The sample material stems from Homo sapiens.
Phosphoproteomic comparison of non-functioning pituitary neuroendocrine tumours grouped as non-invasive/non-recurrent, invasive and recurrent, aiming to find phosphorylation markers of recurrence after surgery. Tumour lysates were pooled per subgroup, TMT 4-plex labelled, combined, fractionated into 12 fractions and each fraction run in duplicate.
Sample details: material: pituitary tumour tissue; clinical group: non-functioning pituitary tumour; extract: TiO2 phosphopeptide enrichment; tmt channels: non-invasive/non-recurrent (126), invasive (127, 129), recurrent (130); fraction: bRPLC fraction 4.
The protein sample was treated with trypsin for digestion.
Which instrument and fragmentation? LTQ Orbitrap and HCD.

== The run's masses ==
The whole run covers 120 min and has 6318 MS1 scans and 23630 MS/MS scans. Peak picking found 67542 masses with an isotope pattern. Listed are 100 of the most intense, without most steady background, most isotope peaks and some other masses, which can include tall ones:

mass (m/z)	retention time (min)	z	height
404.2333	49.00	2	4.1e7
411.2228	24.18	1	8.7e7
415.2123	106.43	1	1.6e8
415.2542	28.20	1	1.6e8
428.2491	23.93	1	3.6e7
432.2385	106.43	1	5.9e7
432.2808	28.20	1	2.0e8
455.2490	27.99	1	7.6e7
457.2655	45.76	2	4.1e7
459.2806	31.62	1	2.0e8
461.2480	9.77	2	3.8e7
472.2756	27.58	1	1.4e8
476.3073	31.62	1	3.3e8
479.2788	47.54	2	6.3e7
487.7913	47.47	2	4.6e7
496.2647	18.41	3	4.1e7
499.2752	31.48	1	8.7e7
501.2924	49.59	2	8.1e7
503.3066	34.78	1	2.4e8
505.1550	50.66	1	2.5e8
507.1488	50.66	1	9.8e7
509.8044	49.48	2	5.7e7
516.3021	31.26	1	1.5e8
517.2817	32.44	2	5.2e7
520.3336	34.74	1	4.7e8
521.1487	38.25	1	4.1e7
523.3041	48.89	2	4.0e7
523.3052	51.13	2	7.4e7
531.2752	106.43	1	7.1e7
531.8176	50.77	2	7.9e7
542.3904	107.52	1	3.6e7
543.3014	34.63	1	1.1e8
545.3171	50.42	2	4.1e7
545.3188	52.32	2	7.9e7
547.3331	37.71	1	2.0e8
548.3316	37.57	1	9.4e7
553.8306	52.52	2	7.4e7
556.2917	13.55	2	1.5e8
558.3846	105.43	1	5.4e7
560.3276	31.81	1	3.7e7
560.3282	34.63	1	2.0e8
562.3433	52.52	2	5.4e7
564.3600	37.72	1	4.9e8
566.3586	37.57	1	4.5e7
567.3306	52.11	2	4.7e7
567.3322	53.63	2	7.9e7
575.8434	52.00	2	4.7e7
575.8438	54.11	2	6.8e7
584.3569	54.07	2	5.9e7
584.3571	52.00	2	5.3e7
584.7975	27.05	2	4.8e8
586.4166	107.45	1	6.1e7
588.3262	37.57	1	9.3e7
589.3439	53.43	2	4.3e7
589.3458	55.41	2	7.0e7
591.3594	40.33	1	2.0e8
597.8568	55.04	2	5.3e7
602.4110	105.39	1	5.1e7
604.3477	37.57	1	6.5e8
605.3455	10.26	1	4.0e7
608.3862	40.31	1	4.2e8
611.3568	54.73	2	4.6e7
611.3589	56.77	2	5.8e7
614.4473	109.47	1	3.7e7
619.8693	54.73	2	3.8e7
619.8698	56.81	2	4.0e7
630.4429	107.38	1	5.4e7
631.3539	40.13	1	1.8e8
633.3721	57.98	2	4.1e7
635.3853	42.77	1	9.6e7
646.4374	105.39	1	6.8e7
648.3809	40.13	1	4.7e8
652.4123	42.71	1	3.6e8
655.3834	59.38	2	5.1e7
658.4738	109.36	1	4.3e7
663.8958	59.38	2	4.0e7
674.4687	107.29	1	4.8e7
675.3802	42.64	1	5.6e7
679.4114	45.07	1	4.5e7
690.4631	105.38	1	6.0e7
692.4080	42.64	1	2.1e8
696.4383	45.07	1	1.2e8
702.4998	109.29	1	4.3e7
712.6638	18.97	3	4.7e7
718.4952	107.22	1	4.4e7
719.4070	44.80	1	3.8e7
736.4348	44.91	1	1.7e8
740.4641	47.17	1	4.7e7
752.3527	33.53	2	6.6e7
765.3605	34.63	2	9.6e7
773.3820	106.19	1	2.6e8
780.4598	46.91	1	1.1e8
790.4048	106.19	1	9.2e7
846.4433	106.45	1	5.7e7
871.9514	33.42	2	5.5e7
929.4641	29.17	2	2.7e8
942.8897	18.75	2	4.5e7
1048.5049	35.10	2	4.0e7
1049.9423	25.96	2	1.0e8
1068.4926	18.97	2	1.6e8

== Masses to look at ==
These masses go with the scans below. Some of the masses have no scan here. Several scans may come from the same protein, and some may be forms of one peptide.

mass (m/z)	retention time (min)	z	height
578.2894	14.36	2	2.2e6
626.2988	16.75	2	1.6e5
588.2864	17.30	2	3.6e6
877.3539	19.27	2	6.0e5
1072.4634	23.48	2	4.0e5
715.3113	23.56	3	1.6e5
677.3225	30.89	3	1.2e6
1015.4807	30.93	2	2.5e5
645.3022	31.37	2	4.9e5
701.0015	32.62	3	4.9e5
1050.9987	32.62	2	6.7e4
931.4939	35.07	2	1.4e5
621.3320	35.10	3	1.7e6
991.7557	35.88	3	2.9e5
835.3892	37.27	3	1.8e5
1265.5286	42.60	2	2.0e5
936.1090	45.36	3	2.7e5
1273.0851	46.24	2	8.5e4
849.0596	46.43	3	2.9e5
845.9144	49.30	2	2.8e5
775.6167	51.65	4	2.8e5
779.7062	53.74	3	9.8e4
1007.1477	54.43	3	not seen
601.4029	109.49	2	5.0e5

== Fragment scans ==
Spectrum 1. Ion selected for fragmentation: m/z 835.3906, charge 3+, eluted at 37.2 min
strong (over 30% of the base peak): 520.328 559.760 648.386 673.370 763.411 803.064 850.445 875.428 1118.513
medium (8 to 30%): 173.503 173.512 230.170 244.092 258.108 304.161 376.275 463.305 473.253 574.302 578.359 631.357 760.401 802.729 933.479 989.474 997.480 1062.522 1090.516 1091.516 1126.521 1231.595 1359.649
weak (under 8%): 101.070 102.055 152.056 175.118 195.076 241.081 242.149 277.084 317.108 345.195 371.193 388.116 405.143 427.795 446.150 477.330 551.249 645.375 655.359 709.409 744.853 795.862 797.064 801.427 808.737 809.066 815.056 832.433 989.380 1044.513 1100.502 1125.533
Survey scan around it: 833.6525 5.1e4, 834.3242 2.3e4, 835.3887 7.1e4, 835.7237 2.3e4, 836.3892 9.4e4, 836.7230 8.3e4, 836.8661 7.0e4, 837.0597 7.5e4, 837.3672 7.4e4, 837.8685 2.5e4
Annotated peaks:
175.118,y1
304.161,y2
427.795,b4^2+
477.330,b5^2+
578.359,b7^2+
709.409,b9^2+
989.380,y8-H3PO4
801.427,b11-H3PO4^2+
802.729,p-H3PO4^3+
101.070,immonium Q
102.055,immonium E
230.170,intact tag
803.064,p-H3PO4^3+ isotope
Suggested sequence: [TMT6plex]-AK[TMT6plex]PVVSDFDS[Phospho]DEEQDER (strong, 90%)

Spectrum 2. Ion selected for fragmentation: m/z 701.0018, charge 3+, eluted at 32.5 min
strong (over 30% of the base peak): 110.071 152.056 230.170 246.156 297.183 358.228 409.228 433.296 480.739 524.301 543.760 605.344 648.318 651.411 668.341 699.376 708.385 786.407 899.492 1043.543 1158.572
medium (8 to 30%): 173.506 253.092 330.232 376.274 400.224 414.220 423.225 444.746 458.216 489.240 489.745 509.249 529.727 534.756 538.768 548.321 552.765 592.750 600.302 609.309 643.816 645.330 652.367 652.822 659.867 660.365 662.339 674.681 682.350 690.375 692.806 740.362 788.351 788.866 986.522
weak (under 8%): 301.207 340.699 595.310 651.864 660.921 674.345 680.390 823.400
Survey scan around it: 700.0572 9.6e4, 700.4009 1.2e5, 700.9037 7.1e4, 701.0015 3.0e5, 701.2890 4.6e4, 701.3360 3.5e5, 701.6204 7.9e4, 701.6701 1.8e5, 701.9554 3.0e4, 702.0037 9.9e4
Annotated peaks:
246.156,y2
489.240,y4
699.376,y6
786.407,y7
899.492,y8
986.522,y9
1043.543,y10
1158.572,y11
648.318,y12^2+
740.362,y14^2+
358.228,b1
529.727,b7^2+
682.350,y6-NH3
823.400,y16-H3PO4^2+
524.301,b3-H3PO4
708.385,b5-H3PO4
788.351,b5-H2O
423.225,b6-H3PO4^2+
480.739,b7-H3PO4^2+
509.249,b8-H3PO4^2+
552.765,b9-H3PO4^2+
592.750,b9-H2O^2+
609.309,b10-H3PO4^2+
652.822,b11-H3PO4^2+
692.806,b11-H2O^2+
330.232,a1
668.341,p-H3PO4^3+
253.092,int HD
110.071,immonium H
230.170,intact tag
Suggested sequence: [TMT6plex]-QPS[Phospho]PSHDGSLSPLQDRA (very strong, 99%)

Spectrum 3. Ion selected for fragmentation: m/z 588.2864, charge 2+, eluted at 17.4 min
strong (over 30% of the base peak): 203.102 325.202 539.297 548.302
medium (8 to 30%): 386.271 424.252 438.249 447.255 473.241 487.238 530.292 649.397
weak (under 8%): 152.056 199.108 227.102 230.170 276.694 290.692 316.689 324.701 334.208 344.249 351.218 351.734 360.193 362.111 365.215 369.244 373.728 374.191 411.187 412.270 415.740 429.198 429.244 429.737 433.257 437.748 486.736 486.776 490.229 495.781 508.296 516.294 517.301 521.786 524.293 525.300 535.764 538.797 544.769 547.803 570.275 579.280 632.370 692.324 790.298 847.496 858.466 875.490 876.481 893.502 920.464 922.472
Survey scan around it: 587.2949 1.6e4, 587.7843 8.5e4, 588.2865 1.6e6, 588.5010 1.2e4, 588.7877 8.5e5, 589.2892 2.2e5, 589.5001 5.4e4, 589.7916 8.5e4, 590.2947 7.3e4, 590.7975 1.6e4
Annotated peaks:
203.102,y2
429.198,y4
790.298,y7
386.271,b1
374.191,b4^2+
487.238,b6^2+
535.764,b7^2+
411.187,y4-H2O
692.324,y7-H3PO4
649.397,b4-H3PO4
325.202,b4-H3PO4^2+
373.728,b5-H3PO4^2+
875.490,b6-H3PO4
438.249,b6-H3PO4^2+
486.776,b7-H3PO4^2+
539.297,p-H3PO4^2+
579.280,p-H2O^2+
199.108,int PE-CO
227.102,int PE
362.111,int PPS[Phospho]
230.170,intact tag
Suggested sequence: [TMT6plex]-RPPS[Phospho]PEPS (very strong, 99%)

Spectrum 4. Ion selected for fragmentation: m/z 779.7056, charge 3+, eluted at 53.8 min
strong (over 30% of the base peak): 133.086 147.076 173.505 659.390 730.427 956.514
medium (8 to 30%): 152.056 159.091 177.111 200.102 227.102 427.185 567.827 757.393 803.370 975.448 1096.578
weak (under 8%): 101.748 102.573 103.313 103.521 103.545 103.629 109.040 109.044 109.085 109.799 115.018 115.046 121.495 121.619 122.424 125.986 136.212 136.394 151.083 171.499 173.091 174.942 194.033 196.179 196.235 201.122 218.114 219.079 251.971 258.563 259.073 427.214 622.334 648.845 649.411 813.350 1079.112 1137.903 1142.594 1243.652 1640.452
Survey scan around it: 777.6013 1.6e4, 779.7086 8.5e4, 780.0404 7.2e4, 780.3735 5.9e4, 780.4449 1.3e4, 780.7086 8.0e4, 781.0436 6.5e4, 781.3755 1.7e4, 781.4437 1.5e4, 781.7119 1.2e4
Annotated peaks:
147.076,y1
218.114,y2
659.390,b4
730.427,b5
956.514,b7
1142.594,b8
1243.652,b9
200.102,y2-H2O
159.091,immonium W
Suggested sequence: [TMT6plex]-ISQTAPEWTAQAMEAQM[Oxidation]AQ (weak, 45%) or [TMT6plex]-ISQTAPEWTAQAM[Oxidation]EAQMAQ (weak, 45%)
The site of the modification is ambiguous.

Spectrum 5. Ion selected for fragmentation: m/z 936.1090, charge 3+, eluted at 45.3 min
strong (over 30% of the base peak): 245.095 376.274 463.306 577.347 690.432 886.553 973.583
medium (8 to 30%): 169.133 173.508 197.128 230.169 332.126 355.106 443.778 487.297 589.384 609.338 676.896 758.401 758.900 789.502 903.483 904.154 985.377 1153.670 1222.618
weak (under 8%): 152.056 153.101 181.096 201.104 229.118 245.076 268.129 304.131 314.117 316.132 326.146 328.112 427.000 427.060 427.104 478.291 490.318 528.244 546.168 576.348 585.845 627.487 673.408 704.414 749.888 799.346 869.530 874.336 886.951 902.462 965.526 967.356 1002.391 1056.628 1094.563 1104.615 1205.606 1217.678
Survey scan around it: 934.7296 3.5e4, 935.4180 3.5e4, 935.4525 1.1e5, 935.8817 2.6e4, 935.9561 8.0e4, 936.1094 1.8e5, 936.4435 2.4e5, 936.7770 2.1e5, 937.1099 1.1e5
Annotated peaks:
376.274,y1
463.306,y2
577.347,y3
690.432,y4
789.502,y5
886.553,y6
443.778,y6^2+
973.583,y7
487.297,y7^2+
1104.615,y8
1217.678,y9
609.338,y9^2+
229.118,b2
874.336,b8
1002.391,b9
673.408,y4-NH3
869.530,y6-NH3
478.291,y7-H2O^2+
985.377,b9-NH3
169.133,int PV-CO
197.128,int PV
245.076,int DE
245.095,int P[Oxidation]M
314.117,int P[Oxidation]MS-H2O
316.132,int MSP
332.126,int P[Oxidation]MS
528.244,int P[Oxidation]MSPV
230.169,intact tag
Suggested sequence: IDEDGENTQIEDTEP[Oxidation]MSPVLNSK[TMT6plex] (weak, 50%) or IDEDGENTQIEDTEPM[Oxidation]SPVLNSK[TMT6plex] (weak, 45%)
The site of the modification is ambiguous.

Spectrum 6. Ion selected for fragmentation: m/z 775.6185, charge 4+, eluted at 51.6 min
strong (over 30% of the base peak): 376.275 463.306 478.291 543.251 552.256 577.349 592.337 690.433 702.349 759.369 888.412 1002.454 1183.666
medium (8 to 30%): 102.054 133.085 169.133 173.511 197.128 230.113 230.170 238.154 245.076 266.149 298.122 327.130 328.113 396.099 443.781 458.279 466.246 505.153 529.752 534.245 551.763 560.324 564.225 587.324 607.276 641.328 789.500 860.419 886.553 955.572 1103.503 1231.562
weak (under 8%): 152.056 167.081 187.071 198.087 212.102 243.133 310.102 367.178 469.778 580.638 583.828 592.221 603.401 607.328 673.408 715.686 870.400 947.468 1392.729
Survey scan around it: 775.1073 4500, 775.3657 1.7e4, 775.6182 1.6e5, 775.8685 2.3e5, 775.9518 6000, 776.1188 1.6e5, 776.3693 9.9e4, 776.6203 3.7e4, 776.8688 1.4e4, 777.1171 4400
Annotated peaks:
376.275,y1
463.306,y2
577.349,y3
690.433,y4
789.500,y5
886.553,y6
443.781,y6^2+
641.328,y9^2+
458.279,b2
587.324,b3
702.349,b4
759.369,b5
888.412,b6
1002.454,b7
1103.503,b8
1231.562,b9
560.324,y3-NH3
673.408,y4-NH3
955.572,y7-H3PO4
478.291,y7-H3PO4^2+
1183.666,y9-H3PO4
592.337,y9-H3PO4^2+
870.400,b6-H2O
860.419,a6
169.133,int PV-CO
187.071,int GE
197.128,int PV
212.102,int TQ-H2O
230.113,int TQ
243.133,int IE
245.076,int DE
396.099,int PMS[Phospho]
592.221,int PMS[Phospho]PV
102.054,immonium E
230.170,intact tag
Suggested sequence: [TMT6plex]-IDEDGENTQIEDTEPMS[Phospho]PVLNSK[TMT6plex] (very strong, 99%)

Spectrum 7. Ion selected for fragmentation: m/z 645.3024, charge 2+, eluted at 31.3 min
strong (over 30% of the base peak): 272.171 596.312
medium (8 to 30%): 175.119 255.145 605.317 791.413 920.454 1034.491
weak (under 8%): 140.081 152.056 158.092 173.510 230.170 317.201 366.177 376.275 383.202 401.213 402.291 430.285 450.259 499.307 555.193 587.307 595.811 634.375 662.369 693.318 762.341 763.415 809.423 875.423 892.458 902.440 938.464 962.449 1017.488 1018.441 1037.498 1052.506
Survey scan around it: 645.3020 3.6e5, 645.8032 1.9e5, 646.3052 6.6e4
Annotated peaks:
175.119,y1
272.171,y2
401.213,y3
693.318,y5
317.201,b1
430.285,b2
158.092,y1-NH3
255.145,y2-NH3
383.202,y3-H2O
762.341,y6-H3PO4
875.423,y7-H3PO4
499.307,b3-H3PO4
662.369,b4-H3PO4
791.413,b5-H3PO4
920.454,b6-H3PO4
402.291,a2
596.312,p-H3PO4^2+
230.170,intact tag
Suggested sequence: [TMT6plex]-SLS[Phospho]YEEPR (very strong, 99%)

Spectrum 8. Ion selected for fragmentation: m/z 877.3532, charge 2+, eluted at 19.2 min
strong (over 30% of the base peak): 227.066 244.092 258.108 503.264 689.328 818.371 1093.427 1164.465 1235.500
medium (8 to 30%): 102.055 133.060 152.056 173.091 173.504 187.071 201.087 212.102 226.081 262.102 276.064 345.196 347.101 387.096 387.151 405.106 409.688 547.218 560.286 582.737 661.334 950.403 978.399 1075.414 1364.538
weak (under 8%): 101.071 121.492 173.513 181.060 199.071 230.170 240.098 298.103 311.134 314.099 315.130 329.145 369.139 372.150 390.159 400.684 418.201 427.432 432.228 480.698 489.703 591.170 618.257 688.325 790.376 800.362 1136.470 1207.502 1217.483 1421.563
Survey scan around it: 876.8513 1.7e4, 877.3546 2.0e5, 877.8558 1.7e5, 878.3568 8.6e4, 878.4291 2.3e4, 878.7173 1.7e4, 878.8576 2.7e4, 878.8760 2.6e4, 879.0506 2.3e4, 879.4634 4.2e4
Annotated peaks:
133.060,y1
262.102,y2
390.159,y4
345.196,b1
432.228,b2
503.264,b3
560.286,b4
689.328,b5
818.371,b6
978.399,b7
1093.427,b8
1164.465,b9
1235.500,b10
1364.538,b11
1421.563,b12
244.092,y2-H2O
315.130,y3-H2O
372.150,y4-H2O
800.362,b6-H2O
1075.414,b8-H2O
1217.483,b10-H2O
661.334,a5
790.376,a6
950.403,a7
1136.470,a9
1207.502,a10
173.091,int AE-CO
187.071,int GE
201.087,int AE
240.098,int AGE-H2O
258.108,int AGE
276.064,int C[Carbamidomethyl]D
329.145,int AAEG
347.101,int C[Carbamidomethyl]DA
387.096,int EC[Carbamidomethyl]D-H2O
387.151,int AGEE
405.106,int EC[Carbamidomethyl]D
102.055,immonium E
230.170,intact tag
Suggested sequence: [TMT6plex]-DSAGEEC[Carbamidomethyl]DAAEGAEN (very strong, 99%)

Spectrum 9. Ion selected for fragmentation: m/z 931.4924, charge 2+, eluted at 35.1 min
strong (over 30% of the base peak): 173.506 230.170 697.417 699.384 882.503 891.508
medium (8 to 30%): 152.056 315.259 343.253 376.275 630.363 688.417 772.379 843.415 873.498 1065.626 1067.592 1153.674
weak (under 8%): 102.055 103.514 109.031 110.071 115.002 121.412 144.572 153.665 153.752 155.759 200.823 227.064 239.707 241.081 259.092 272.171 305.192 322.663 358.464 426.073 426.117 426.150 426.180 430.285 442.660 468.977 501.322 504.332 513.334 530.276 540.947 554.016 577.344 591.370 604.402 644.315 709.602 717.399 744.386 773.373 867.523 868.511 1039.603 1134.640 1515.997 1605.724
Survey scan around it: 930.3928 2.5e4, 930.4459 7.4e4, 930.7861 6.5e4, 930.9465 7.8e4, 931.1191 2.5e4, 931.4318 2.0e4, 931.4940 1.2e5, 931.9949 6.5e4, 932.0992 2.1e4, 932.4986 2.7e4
Annotated peaks:
376.275,y1
513.334,y2
697.417,y4
867.523,y6
1065.626,y8
343.253,b1
430.285,b2
501.322,b3
630.363,b4
1134.640,y9-H3PO4
699.384,b5-H3PO4
1067.592,b9-H3PO4
315.259,a1
882.503,p-H3PO4^2+
102.055,immonium E
110.071,immonium H
230.170,intact tag
Suggested sequence: [TMT6plex]-ISAES[Phospho]PTGLPSHK[TMT6plex] (very strong, 98%)

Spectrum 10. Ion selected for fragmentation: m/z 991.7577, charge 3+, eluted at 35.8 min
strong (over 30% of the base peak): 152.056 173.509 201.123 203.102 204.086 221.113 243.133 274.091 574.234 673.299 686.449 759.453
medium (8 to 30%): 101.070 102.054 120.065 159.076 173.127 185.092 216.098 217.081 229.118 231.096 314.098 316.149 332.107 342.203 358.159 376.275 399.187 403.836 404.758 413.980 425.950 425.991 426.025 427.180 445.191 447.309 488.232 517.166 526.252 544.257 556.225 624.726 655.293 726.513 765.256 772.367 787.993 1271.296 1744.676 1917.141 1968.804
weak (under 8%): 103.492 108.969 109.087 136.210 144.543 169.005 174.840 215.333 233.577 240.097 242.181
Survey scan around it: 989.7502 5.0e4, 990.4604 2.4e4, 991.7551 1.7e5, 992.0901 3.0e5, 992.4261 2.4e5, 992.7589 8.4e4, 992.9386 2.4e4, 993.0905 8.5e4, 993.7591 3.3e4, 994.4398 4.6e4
Annotated peaks:
120.065,y1
221.113,y2
217.081,b2
332.107,b3
445.191,b4
574.234,b5
673.299,b6
772.367,b7
203.102,y2-H2O
488.232,y5-H2O
314.098,b3-H2O
427.180,b4-H2O
556.225,b5-H2O
655.293,b6-H2O
102.054,a1
316.149,int SDL
342.203,int LEV
358.159,int DLE
101.070,immonium Q
Suggested sequence: ESDLEVVSSQQPTTNC[Carbamidomethyl]QSSC[Carbamidomethyl]TEGEVTT (strong, 90%)

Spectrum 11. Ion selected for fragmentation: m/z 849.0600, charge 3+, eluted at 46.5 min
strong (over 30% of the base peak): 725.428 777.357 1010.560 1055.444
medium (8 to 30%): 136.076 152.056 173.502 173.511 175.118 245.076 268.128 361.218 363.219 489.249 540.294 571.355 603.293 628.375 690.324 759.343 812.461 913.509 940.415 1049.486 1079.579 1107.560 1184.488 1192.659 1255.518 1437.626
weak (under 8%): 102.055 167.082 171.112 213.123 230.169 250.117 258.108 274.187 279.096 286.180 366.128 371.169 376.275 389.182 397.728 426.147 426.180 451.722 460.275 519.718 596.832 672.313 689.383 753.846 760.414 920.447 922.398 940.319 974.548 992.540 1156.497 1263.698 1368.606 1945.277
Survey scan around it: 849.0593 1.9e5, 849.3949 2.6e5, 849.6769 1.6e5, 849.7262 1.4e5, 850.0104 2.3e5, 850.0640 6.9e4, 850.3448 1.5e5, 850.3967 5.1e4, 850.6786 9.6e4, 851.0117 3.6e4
Annotated peaks:
175.118,y1
274.187,y2
361.218,y3
571.355,y5
286.180,y5^2+
628.375,y6
725.428,y7
363.219,y7^2+
812.461,y8
913.509,y9
1010.560,y10
489.249,b3
603.293,b4
690.324,b5
777.357,b6
940.415,b7
1055.444,b8
1184.488,b9
1255.518,b10
1368.606,b11
397.728,y8-H2O^2+
992.540,y10-H2O
1079.579,y11-H3PO4
540.294,y11-H3PO4^2+
1192.659,y12-H3PO4
596.832,y12-H3PO4^2+
1263.698,y13-H3PO4
672.313,b5-H2O
759.343,b6-H2O
1437.626,b12-H3PO4
1156.497,a9
245.076,int DE
279.096,int YD
366.128,int SYD
102.055,immonium E
136.076,immonium Y
230.169,intact tag
Suggested sequence: [TMT6plex]-GSDNSSYDEALS[Phospho]PTSPGPLSVR (very strong, 99%)

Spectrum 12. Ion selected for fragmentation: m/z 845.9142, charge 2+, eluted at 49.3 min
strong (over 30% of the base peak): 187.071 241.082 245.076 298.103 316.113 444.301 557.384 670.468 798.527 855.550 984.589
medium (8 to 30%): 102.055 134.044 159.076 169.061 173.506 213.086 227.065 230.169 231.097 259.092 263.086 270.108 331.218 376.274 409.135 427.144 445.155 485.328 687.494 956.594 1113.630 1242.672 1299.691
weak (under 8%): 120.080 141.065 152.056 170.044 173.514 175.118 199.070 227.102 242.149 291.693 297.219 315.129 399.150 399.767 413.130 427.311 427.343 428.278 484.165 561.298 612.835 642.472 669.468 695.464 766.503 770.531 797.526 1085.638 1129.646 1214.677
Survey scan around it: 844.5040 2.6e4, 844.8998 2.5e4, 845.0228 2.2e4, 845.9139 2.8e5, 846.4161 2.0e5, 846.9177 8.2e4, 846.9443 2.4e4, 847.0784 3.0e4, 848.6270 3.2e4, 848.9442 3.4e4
Annotated peaks:
134.044,y1
263.086,y2
331.218,b1
444.301,b2
557.384,b3
670.468,b4
798.527,b5
855.550,b6
984.589,b7
1113.630,b8
1242.672,b9
1299.691,b10
245.076,y2-H2O
642.472,a4
770.531,a5
956.594,a7
1085.638,a8
1214.677,a9
159.076,int GE-CO
169.061,int GE-H2O
187.071,int GE
231.097,int EE-CO
241.082,int EE-H2O
242.149,int LQ
259.092,int EE
298.103,int GEE-H2O
315.129,int QGE
316.113,int GEE
445.155,int GEEE
102.055,immonium E
230.169,intact tag
Suggested sequence: [TMT6plex]-TLLLQGEEEGEED (very strong, 99%)

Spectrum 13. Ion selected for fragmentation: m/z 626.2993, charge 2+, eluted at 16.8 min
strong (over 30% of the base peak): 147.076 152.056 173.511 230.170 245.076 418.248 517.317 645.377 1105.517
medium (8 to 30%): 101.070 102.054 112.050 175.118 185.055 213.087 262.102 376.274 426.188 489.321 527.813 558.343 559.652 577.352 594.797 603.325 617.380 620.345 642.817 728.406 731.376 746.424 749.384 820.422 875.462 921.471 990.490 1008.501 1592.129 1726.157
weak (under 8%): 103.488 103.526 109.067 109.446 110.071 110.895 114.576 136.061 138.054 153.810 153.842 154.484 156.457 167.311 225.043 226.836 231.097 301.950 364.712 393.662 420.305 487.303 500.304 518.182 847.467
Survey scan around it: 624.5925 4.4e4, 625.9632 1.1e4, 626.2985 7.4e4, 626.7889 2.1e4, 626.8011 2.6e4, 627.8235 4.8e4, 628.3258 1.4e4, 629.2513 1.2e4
Annotated peaks:
147.076,y1
262.102,y2
418.248,b2
517.317,b3
645.377,b4
746.424,b5
875.462,b6
990.490,b7
1105.517,b8
245.076,y2-NH3
728.406,b5-H2O
489.321,a3
617.380,a4
847.467,a6
101.070,immonium Q
102.054,immonium E
230.170,intact tag
Suggested sequence: [TMT6plex]-TSVQTEDDQ (very strong, 99%)

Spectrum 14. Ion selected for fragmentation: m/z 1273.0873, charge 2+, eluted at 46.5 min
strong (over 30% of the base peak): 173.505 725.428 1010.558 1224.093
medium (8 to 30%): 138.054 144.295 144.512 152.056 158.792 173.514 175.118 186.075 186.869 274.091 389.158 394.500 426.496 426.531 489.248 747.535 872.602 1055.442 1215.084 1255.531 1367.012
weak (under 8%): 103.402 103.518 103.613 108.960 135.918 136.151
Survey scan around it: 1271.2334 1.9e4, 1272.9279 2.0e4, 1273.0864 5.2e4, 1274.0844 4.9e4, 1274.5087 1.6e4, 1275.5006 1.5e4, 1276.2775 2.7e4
Same neutral mass as scan 11, at another charge and at about the same time. Shared peaks include that scan's b3, b8, b10, y1, y7 and y10.
Annotated peaks:
175.118,y1
725.428,y7
1010.558,y10
489.248,b3
1055.442,b8
1255.531,b10
1224.093,p-H3PO4^2+
Suggested sequence: [TMT6plex]-GSDNSSYDEALS[Phospho]PTSPGPLSVR (strong, 90%)

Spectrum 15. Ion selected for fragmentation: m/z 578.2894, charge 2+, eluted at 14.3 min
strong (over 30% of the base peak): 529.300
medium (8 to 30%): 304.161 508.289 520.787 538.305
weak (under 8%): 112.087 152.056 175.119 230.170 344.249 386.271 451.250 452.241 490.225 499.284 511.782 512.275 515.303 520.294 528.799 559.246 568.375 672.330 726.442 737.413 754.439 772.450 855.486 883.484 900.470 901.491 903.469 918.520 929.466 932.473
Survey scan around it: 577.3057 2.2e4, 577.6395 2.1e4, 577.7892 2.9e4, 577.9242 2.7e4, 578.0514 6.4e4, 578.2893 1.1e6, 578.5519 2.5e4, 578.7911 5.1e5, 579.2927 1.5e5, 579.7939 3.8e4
Annotated peaks:
175.119,y1
304.161,y2
490.225,y4
386.271,b1
559.246,y5-H3PO4
672.330,y6-H3PO4
568.375,b3-H3PO4
754.439,b5-H3PO4
883.484,b6-H3PO4
529.300,p-H3PO4^2+
112.087,immonium R-NH3
230.170,intact tag
Suggested sequence: [TMT6plex]-RLS[Phospho]GEER (very strong, 99%)

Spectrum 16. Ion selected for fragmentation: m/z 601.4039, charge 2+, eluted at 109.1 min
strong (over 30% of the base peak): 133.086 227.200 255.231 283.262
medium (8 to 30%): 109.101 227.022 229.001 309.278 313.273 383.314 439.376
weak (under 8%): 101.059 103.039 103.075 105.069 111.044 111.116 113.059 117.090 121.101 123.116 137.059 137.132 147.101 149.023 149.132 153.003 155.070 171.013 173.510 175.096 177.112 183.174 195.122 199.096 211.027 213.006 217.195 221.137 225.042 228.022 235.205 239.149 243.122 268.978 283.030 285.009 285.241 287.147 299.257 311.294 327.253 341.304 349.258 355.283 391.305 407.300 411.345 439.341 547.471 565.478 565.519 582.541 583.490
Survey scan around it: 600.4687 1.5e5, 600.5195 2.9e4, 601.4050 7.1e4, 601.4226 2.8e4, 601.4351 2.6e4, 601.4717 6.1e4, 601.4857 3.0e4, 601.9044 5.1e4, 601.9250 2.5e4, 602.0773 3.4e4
Annotated peaks: no ion series assigned
Suggested sequence: none found

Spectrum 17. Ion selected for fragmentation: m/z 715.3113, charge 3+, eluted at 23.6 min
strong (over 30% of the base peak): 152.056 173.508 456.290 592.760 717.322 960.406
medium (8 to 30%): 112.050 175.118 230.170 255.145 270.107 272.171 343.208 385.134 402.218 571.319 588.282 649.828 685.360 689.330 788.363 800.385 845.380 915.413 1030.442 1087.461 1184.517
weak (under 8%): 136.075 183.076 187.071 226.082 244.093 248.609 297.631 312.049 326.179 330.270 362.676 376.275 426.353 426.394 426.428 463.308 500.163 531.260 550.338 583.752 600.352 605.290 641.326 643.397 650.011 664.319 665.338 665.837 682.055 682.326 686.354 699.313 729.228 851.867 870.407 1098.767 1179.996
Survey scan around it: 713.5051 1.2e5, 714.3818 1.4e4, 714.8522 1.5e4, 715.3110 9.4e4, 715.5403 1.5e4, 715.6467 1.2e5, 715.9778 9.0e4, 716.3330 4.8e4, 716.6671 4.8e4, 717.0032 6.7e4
Annotated peaks:
175.118,y1
272.171,y2
343.208,y3
456.290,y4
571.319,y5
685.360,y6
800.385,y7
915.413,y8
1030.442,y9
1087.461,y10
1184.517,y11
592.760,y11^2+
402.218,b2
531.260,b3
588.282,b4
717.322,b5
788.363,b6
845.380,b7
960.406,b8
255.145,y2-NH3
326.179,y3-NH3
583.752,y11-H2O^2+
699.313,b5-H2O
689.330,a5
187.071,int EG
244.093,int AGD
270.107,int GDP
385.134,int DPGD
500.163,int PGDDN[Deamidated]
230.170,intact tag
Suggested sequence: [TMT6plex]-GDEGEAGDPGDDN[Deamidated]NDIAPR (moderate, 70%) or [TMT6plex]-GDEGEAGDPGDDNN[Deamidated]DIAPR (very weak, 25%)
The site of the modification is ambiguous.

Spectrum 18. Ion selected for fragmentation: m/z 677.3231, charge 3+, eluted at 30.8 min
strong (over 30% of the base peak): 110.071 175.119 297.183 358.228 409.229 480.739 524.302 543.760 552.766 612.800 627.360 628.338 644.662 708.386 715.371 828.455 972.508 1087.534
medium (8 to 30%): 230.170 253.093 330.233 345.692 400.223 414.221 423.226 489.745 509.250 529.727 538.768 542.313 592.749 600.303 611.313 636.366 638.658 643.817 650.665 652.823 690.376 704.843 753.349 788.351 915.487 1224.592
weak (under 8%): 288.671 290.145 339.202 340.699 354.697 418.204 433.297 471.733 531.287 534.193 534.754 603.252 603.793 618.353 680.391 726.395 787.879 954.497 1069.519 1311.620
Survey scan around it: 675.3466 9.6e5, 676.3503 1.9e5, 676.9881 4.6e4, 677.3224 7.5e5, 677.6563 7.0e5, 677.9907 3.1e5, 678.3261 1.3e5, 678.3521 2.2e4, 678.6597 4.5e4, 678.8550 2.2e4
Relative to scan 2, this peptide measures about 71.04 Da lighter. The peaks in common include scan 2's b1 and b7^2+. Shifted by that mass: that scan's y2 to 175.119 (y1 here), y4 to 418.204 (y3 here), y6 to 628.338 (y5 here), y7 to 715.371 (y6 here), y8 to 828.455 (y7 here).
Annotated peaks:
175.119,y1
290.145,y2
418.204,y3
531.287,y4
628.338,y5
715.371,y6
828.455,y7
915.487,y8
972.508,y9
1087.534,y10
1224.592,y11
612.800,y11^2+
1311.620,y12
704.843,y13^2+
358.228,b1
529.727,b7^2+
611.313,y5-NH3
954.497,y9-H2O
1069.519,y10-H2O
603.793,y11-H2O^2+
787.879,y15-H3PO4^2+
524.302,b3-H3PO4
708.386,b5-H3PO4
423.226,b6-H3PO4^2+
480.739,b7-H3PO4^2+
509.250,b8-H3PO4^2+
552.766,b9-H3PO4^2+
592.749,b9-H2O^2+
652.823,b11-H3PO4^2+
330.233,a1
644.662,p-H3PO4^3+
253.093,int HD
339.202,int PLQ
110.071,immonium H
230.170,intact tag
Suggested sequence: [TMT6plex]-QPS[Phospho]PSHDGSLSPLQDR (strong, 90%) or [TMT6plex]-QPSPS[Phospho]HDGSLSPLQDR (very weak, 5%)
The site of the modification is ambiguous.

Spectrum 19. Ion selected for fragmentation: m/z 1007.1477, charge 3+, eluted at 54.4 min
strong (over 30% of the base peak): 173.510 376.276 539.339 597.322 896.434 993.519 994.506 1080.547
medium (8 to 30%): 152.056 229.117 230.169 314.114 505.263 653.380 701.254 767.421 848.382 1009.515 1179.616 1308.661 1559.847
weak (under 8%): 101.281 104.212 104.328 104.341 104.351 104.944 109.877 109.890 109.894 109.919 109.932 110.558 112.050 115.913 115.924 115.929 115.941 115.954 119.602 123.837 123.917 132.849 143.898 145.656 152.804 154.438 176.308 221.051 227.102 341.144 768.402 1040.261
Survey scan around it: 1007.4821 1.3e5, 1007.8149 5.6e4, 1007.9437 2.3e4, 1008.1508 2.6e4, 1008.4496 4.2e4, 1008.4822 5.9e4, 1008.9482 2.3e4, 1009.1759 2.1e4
Annotated peaks:
376.276,y1
539.339,y2
653.380,y3
767.421,y4
993.519,y6
597.322,b3
896.434,b6
1009.515,b7
227.102,int PE
229.117,int DI
341.144,int PEN
230.169,intact tag
Suggested sequence: [TMT6plex]-GFYPSDISVEWESN[Deamidated]GQPENNYK[TMT6plex] (moderate, 80%) or [TMT6plex]-GFYPSDISVEWESNGQ[Deamidated]PENNYK[TMT6plex] (very weak, 5%)
The site of the modification is ambiguous.

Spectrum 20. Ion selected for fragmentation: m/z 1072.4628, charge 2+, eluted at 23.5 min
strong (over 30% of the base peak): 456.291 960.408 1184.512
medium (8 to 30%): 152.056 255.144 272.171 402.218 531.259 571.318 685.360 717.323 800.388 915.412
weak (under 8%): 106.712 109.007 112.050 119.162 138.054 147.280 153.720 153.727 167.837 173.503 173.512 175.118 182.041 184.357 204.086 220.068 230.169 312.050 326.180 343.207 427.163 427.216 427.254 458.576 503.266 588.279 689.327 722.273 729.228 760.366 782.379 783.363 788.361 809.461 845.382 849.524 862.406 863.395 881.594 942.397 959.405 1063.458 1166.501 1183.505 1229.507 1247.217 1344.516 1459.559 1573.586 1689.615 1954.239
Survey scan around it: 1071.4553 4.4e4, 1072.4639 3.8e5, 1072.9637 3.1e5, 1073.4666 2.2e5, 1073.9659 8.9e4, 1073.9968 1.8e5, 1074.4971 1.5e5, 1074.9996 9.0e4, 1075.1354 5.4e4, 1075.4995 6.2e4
Annotated peaks:
175.118,y1
272.171,y2
343.207,y3
456.291,y4
571.318,y5
685.360,y6
800.388,y7
915.412,y8
1184.512,y11
402.218,b2
531.259,b3
588.279,b4
717.323,b5
788.361,b6
845.382,b7
960.408,b8
1229.507,b11
1459.559,b13
255.144,y2-NH3
326.180,y3-NH3
782.379,y7-H2O
783.363,y7-NH3
1166.501,y11-H2O
942.397,b8-H2O
503.266,a3
689.327,a5
760.366,a6
1063.458,p-H2O^2+
230.169,intact tag
Suggested sequence: [TMT6plex]-GDEGEAGDPGDDN[Deamidated]NDIAPR (very strong, 98%)

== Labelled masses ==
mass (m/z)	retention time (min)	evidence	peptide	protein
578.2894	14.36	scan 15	[TMT6plex]-RLS[Phospho]GEER	MPHOSPH8
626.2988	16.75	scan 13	[TMT6plex]-TSVQTEDDQ	CTNNA1 (or a close relative)
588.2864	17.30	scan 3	[TMT6plex]-RPPS[Phospho]PEPS	SPTBN1
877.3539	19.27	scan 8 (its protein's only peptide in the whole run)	[TMT6plex]-DSAGEEC[Carbamidomethyl]DAAEGAEN	YWHAQ (rests on one peptide)
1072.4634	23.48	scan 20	[TMT6plex]-GDEGEAGDPGDDN[Deamidated]NDIAPR	COL6A1
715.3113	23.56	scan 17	[TMT6plex]-GDEGEAGDPGDDN[Deamidated]NDIAPR (site uncertain)	COL6A1
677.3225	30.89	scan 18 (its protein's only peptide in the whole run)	[TMT6plex]-QPS[Phospho]PSHDGSLSPLQDR (site uncertain)	PPP1R14A (rests on one peptide)
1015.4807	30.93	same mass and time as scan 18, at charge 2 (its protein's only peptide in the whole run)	[TMT6plex]-QPS[Phospho]PSHDGSLSPLQDR (site uncertain)	PPP1R14A (rests on one peptide)
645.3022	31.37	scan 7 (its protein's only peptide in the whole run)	[TMT6plex]-SLS[Phospho]YEEPR	DCP1B (rests on one peptide)
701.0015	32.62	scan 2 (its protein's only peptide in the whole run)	[TMT6plex]-QPS[Phospho]PSHDGSLSPLQDRA	PPP1R14A (rests on one peptide)
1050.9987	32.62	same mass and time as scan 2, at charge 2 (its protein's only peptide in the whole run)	[TMT6plex]-QPS[Phospho]PSHDGSLSPLQDRA	PPP1R14A (rests on one peptide)
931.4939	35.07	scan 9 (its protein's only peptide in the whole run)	[TMT6plex]-ISAES[Phospho]PTGLPSHK[TMT6plex]	SYTL4 (rests on one peptide)
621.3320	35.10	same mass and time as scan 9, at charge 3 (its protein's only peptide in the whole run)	[TMT6plex]-ISAES[Phospho]PTGLPSHK[TMT6plex]	SYTL4 (rests on one peptide)
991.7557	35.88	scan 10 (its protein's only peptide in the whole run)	ESDLEVVSSQQPTTNC[Carbamidomethyl]QSSC[Carbamidomethyl]TEGEVTT	C2CD5 (rests on one peptide)
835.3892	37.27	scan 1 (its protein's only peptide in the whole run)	[TMT6plex]-AK[TMT6plex]PVVSDFDS[Phospho]DEEQDER	SMARCA2 (rests on one peptide)
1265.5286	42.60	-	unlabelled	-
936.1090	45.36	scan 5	IDEDGENTQIEDTEP[Oxidation]MSPVLNSK[TMT6plex] (site uncertain)	TP53BP1
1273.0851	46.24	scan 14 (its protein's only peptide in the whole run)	[TMT6plex]-GSDNSSYDEALS[Phospho]PTSPGPLSVR	PHC1 (rests on one peptide)
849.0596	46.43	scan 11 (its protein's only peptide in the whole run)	[TMT6plex]-GSDNSSYDEALS[Phospho]PTSPGPLSVR	PHC1 (rests on one peptide)
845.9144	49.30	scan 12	[TMT6plex]-TLLLQGEEEGEED	PURA
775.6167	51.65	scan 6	[TMT6plex]-IDEDGENTQIEDTEPMS[Phospho]PVLNSK[TMT6plex]	TP53BP1
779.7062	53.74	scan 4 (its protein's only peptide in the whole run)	[TMT6plex]-ISQTAPEWTAQAMEAQM[Oxidation]AQ (site uncertain)	COPS4 (rests on one peptide)
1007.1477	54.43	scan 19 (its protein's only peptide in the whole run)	[TMT6plex]-GFYPSDISVEWESN[Deamidated]GQPENNYK[TMT6plex] (site uncertain)	IGHG2 (rests on one peptide)
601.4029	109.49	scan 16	unlabelled	-

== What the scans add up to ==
- Scans 2 and 18: 2 peptides of Protein phosphatase 1 regulatory subunit 14A (PPP1R14A, Q96A00). These scans cover residues 126-142 of its 147 residues.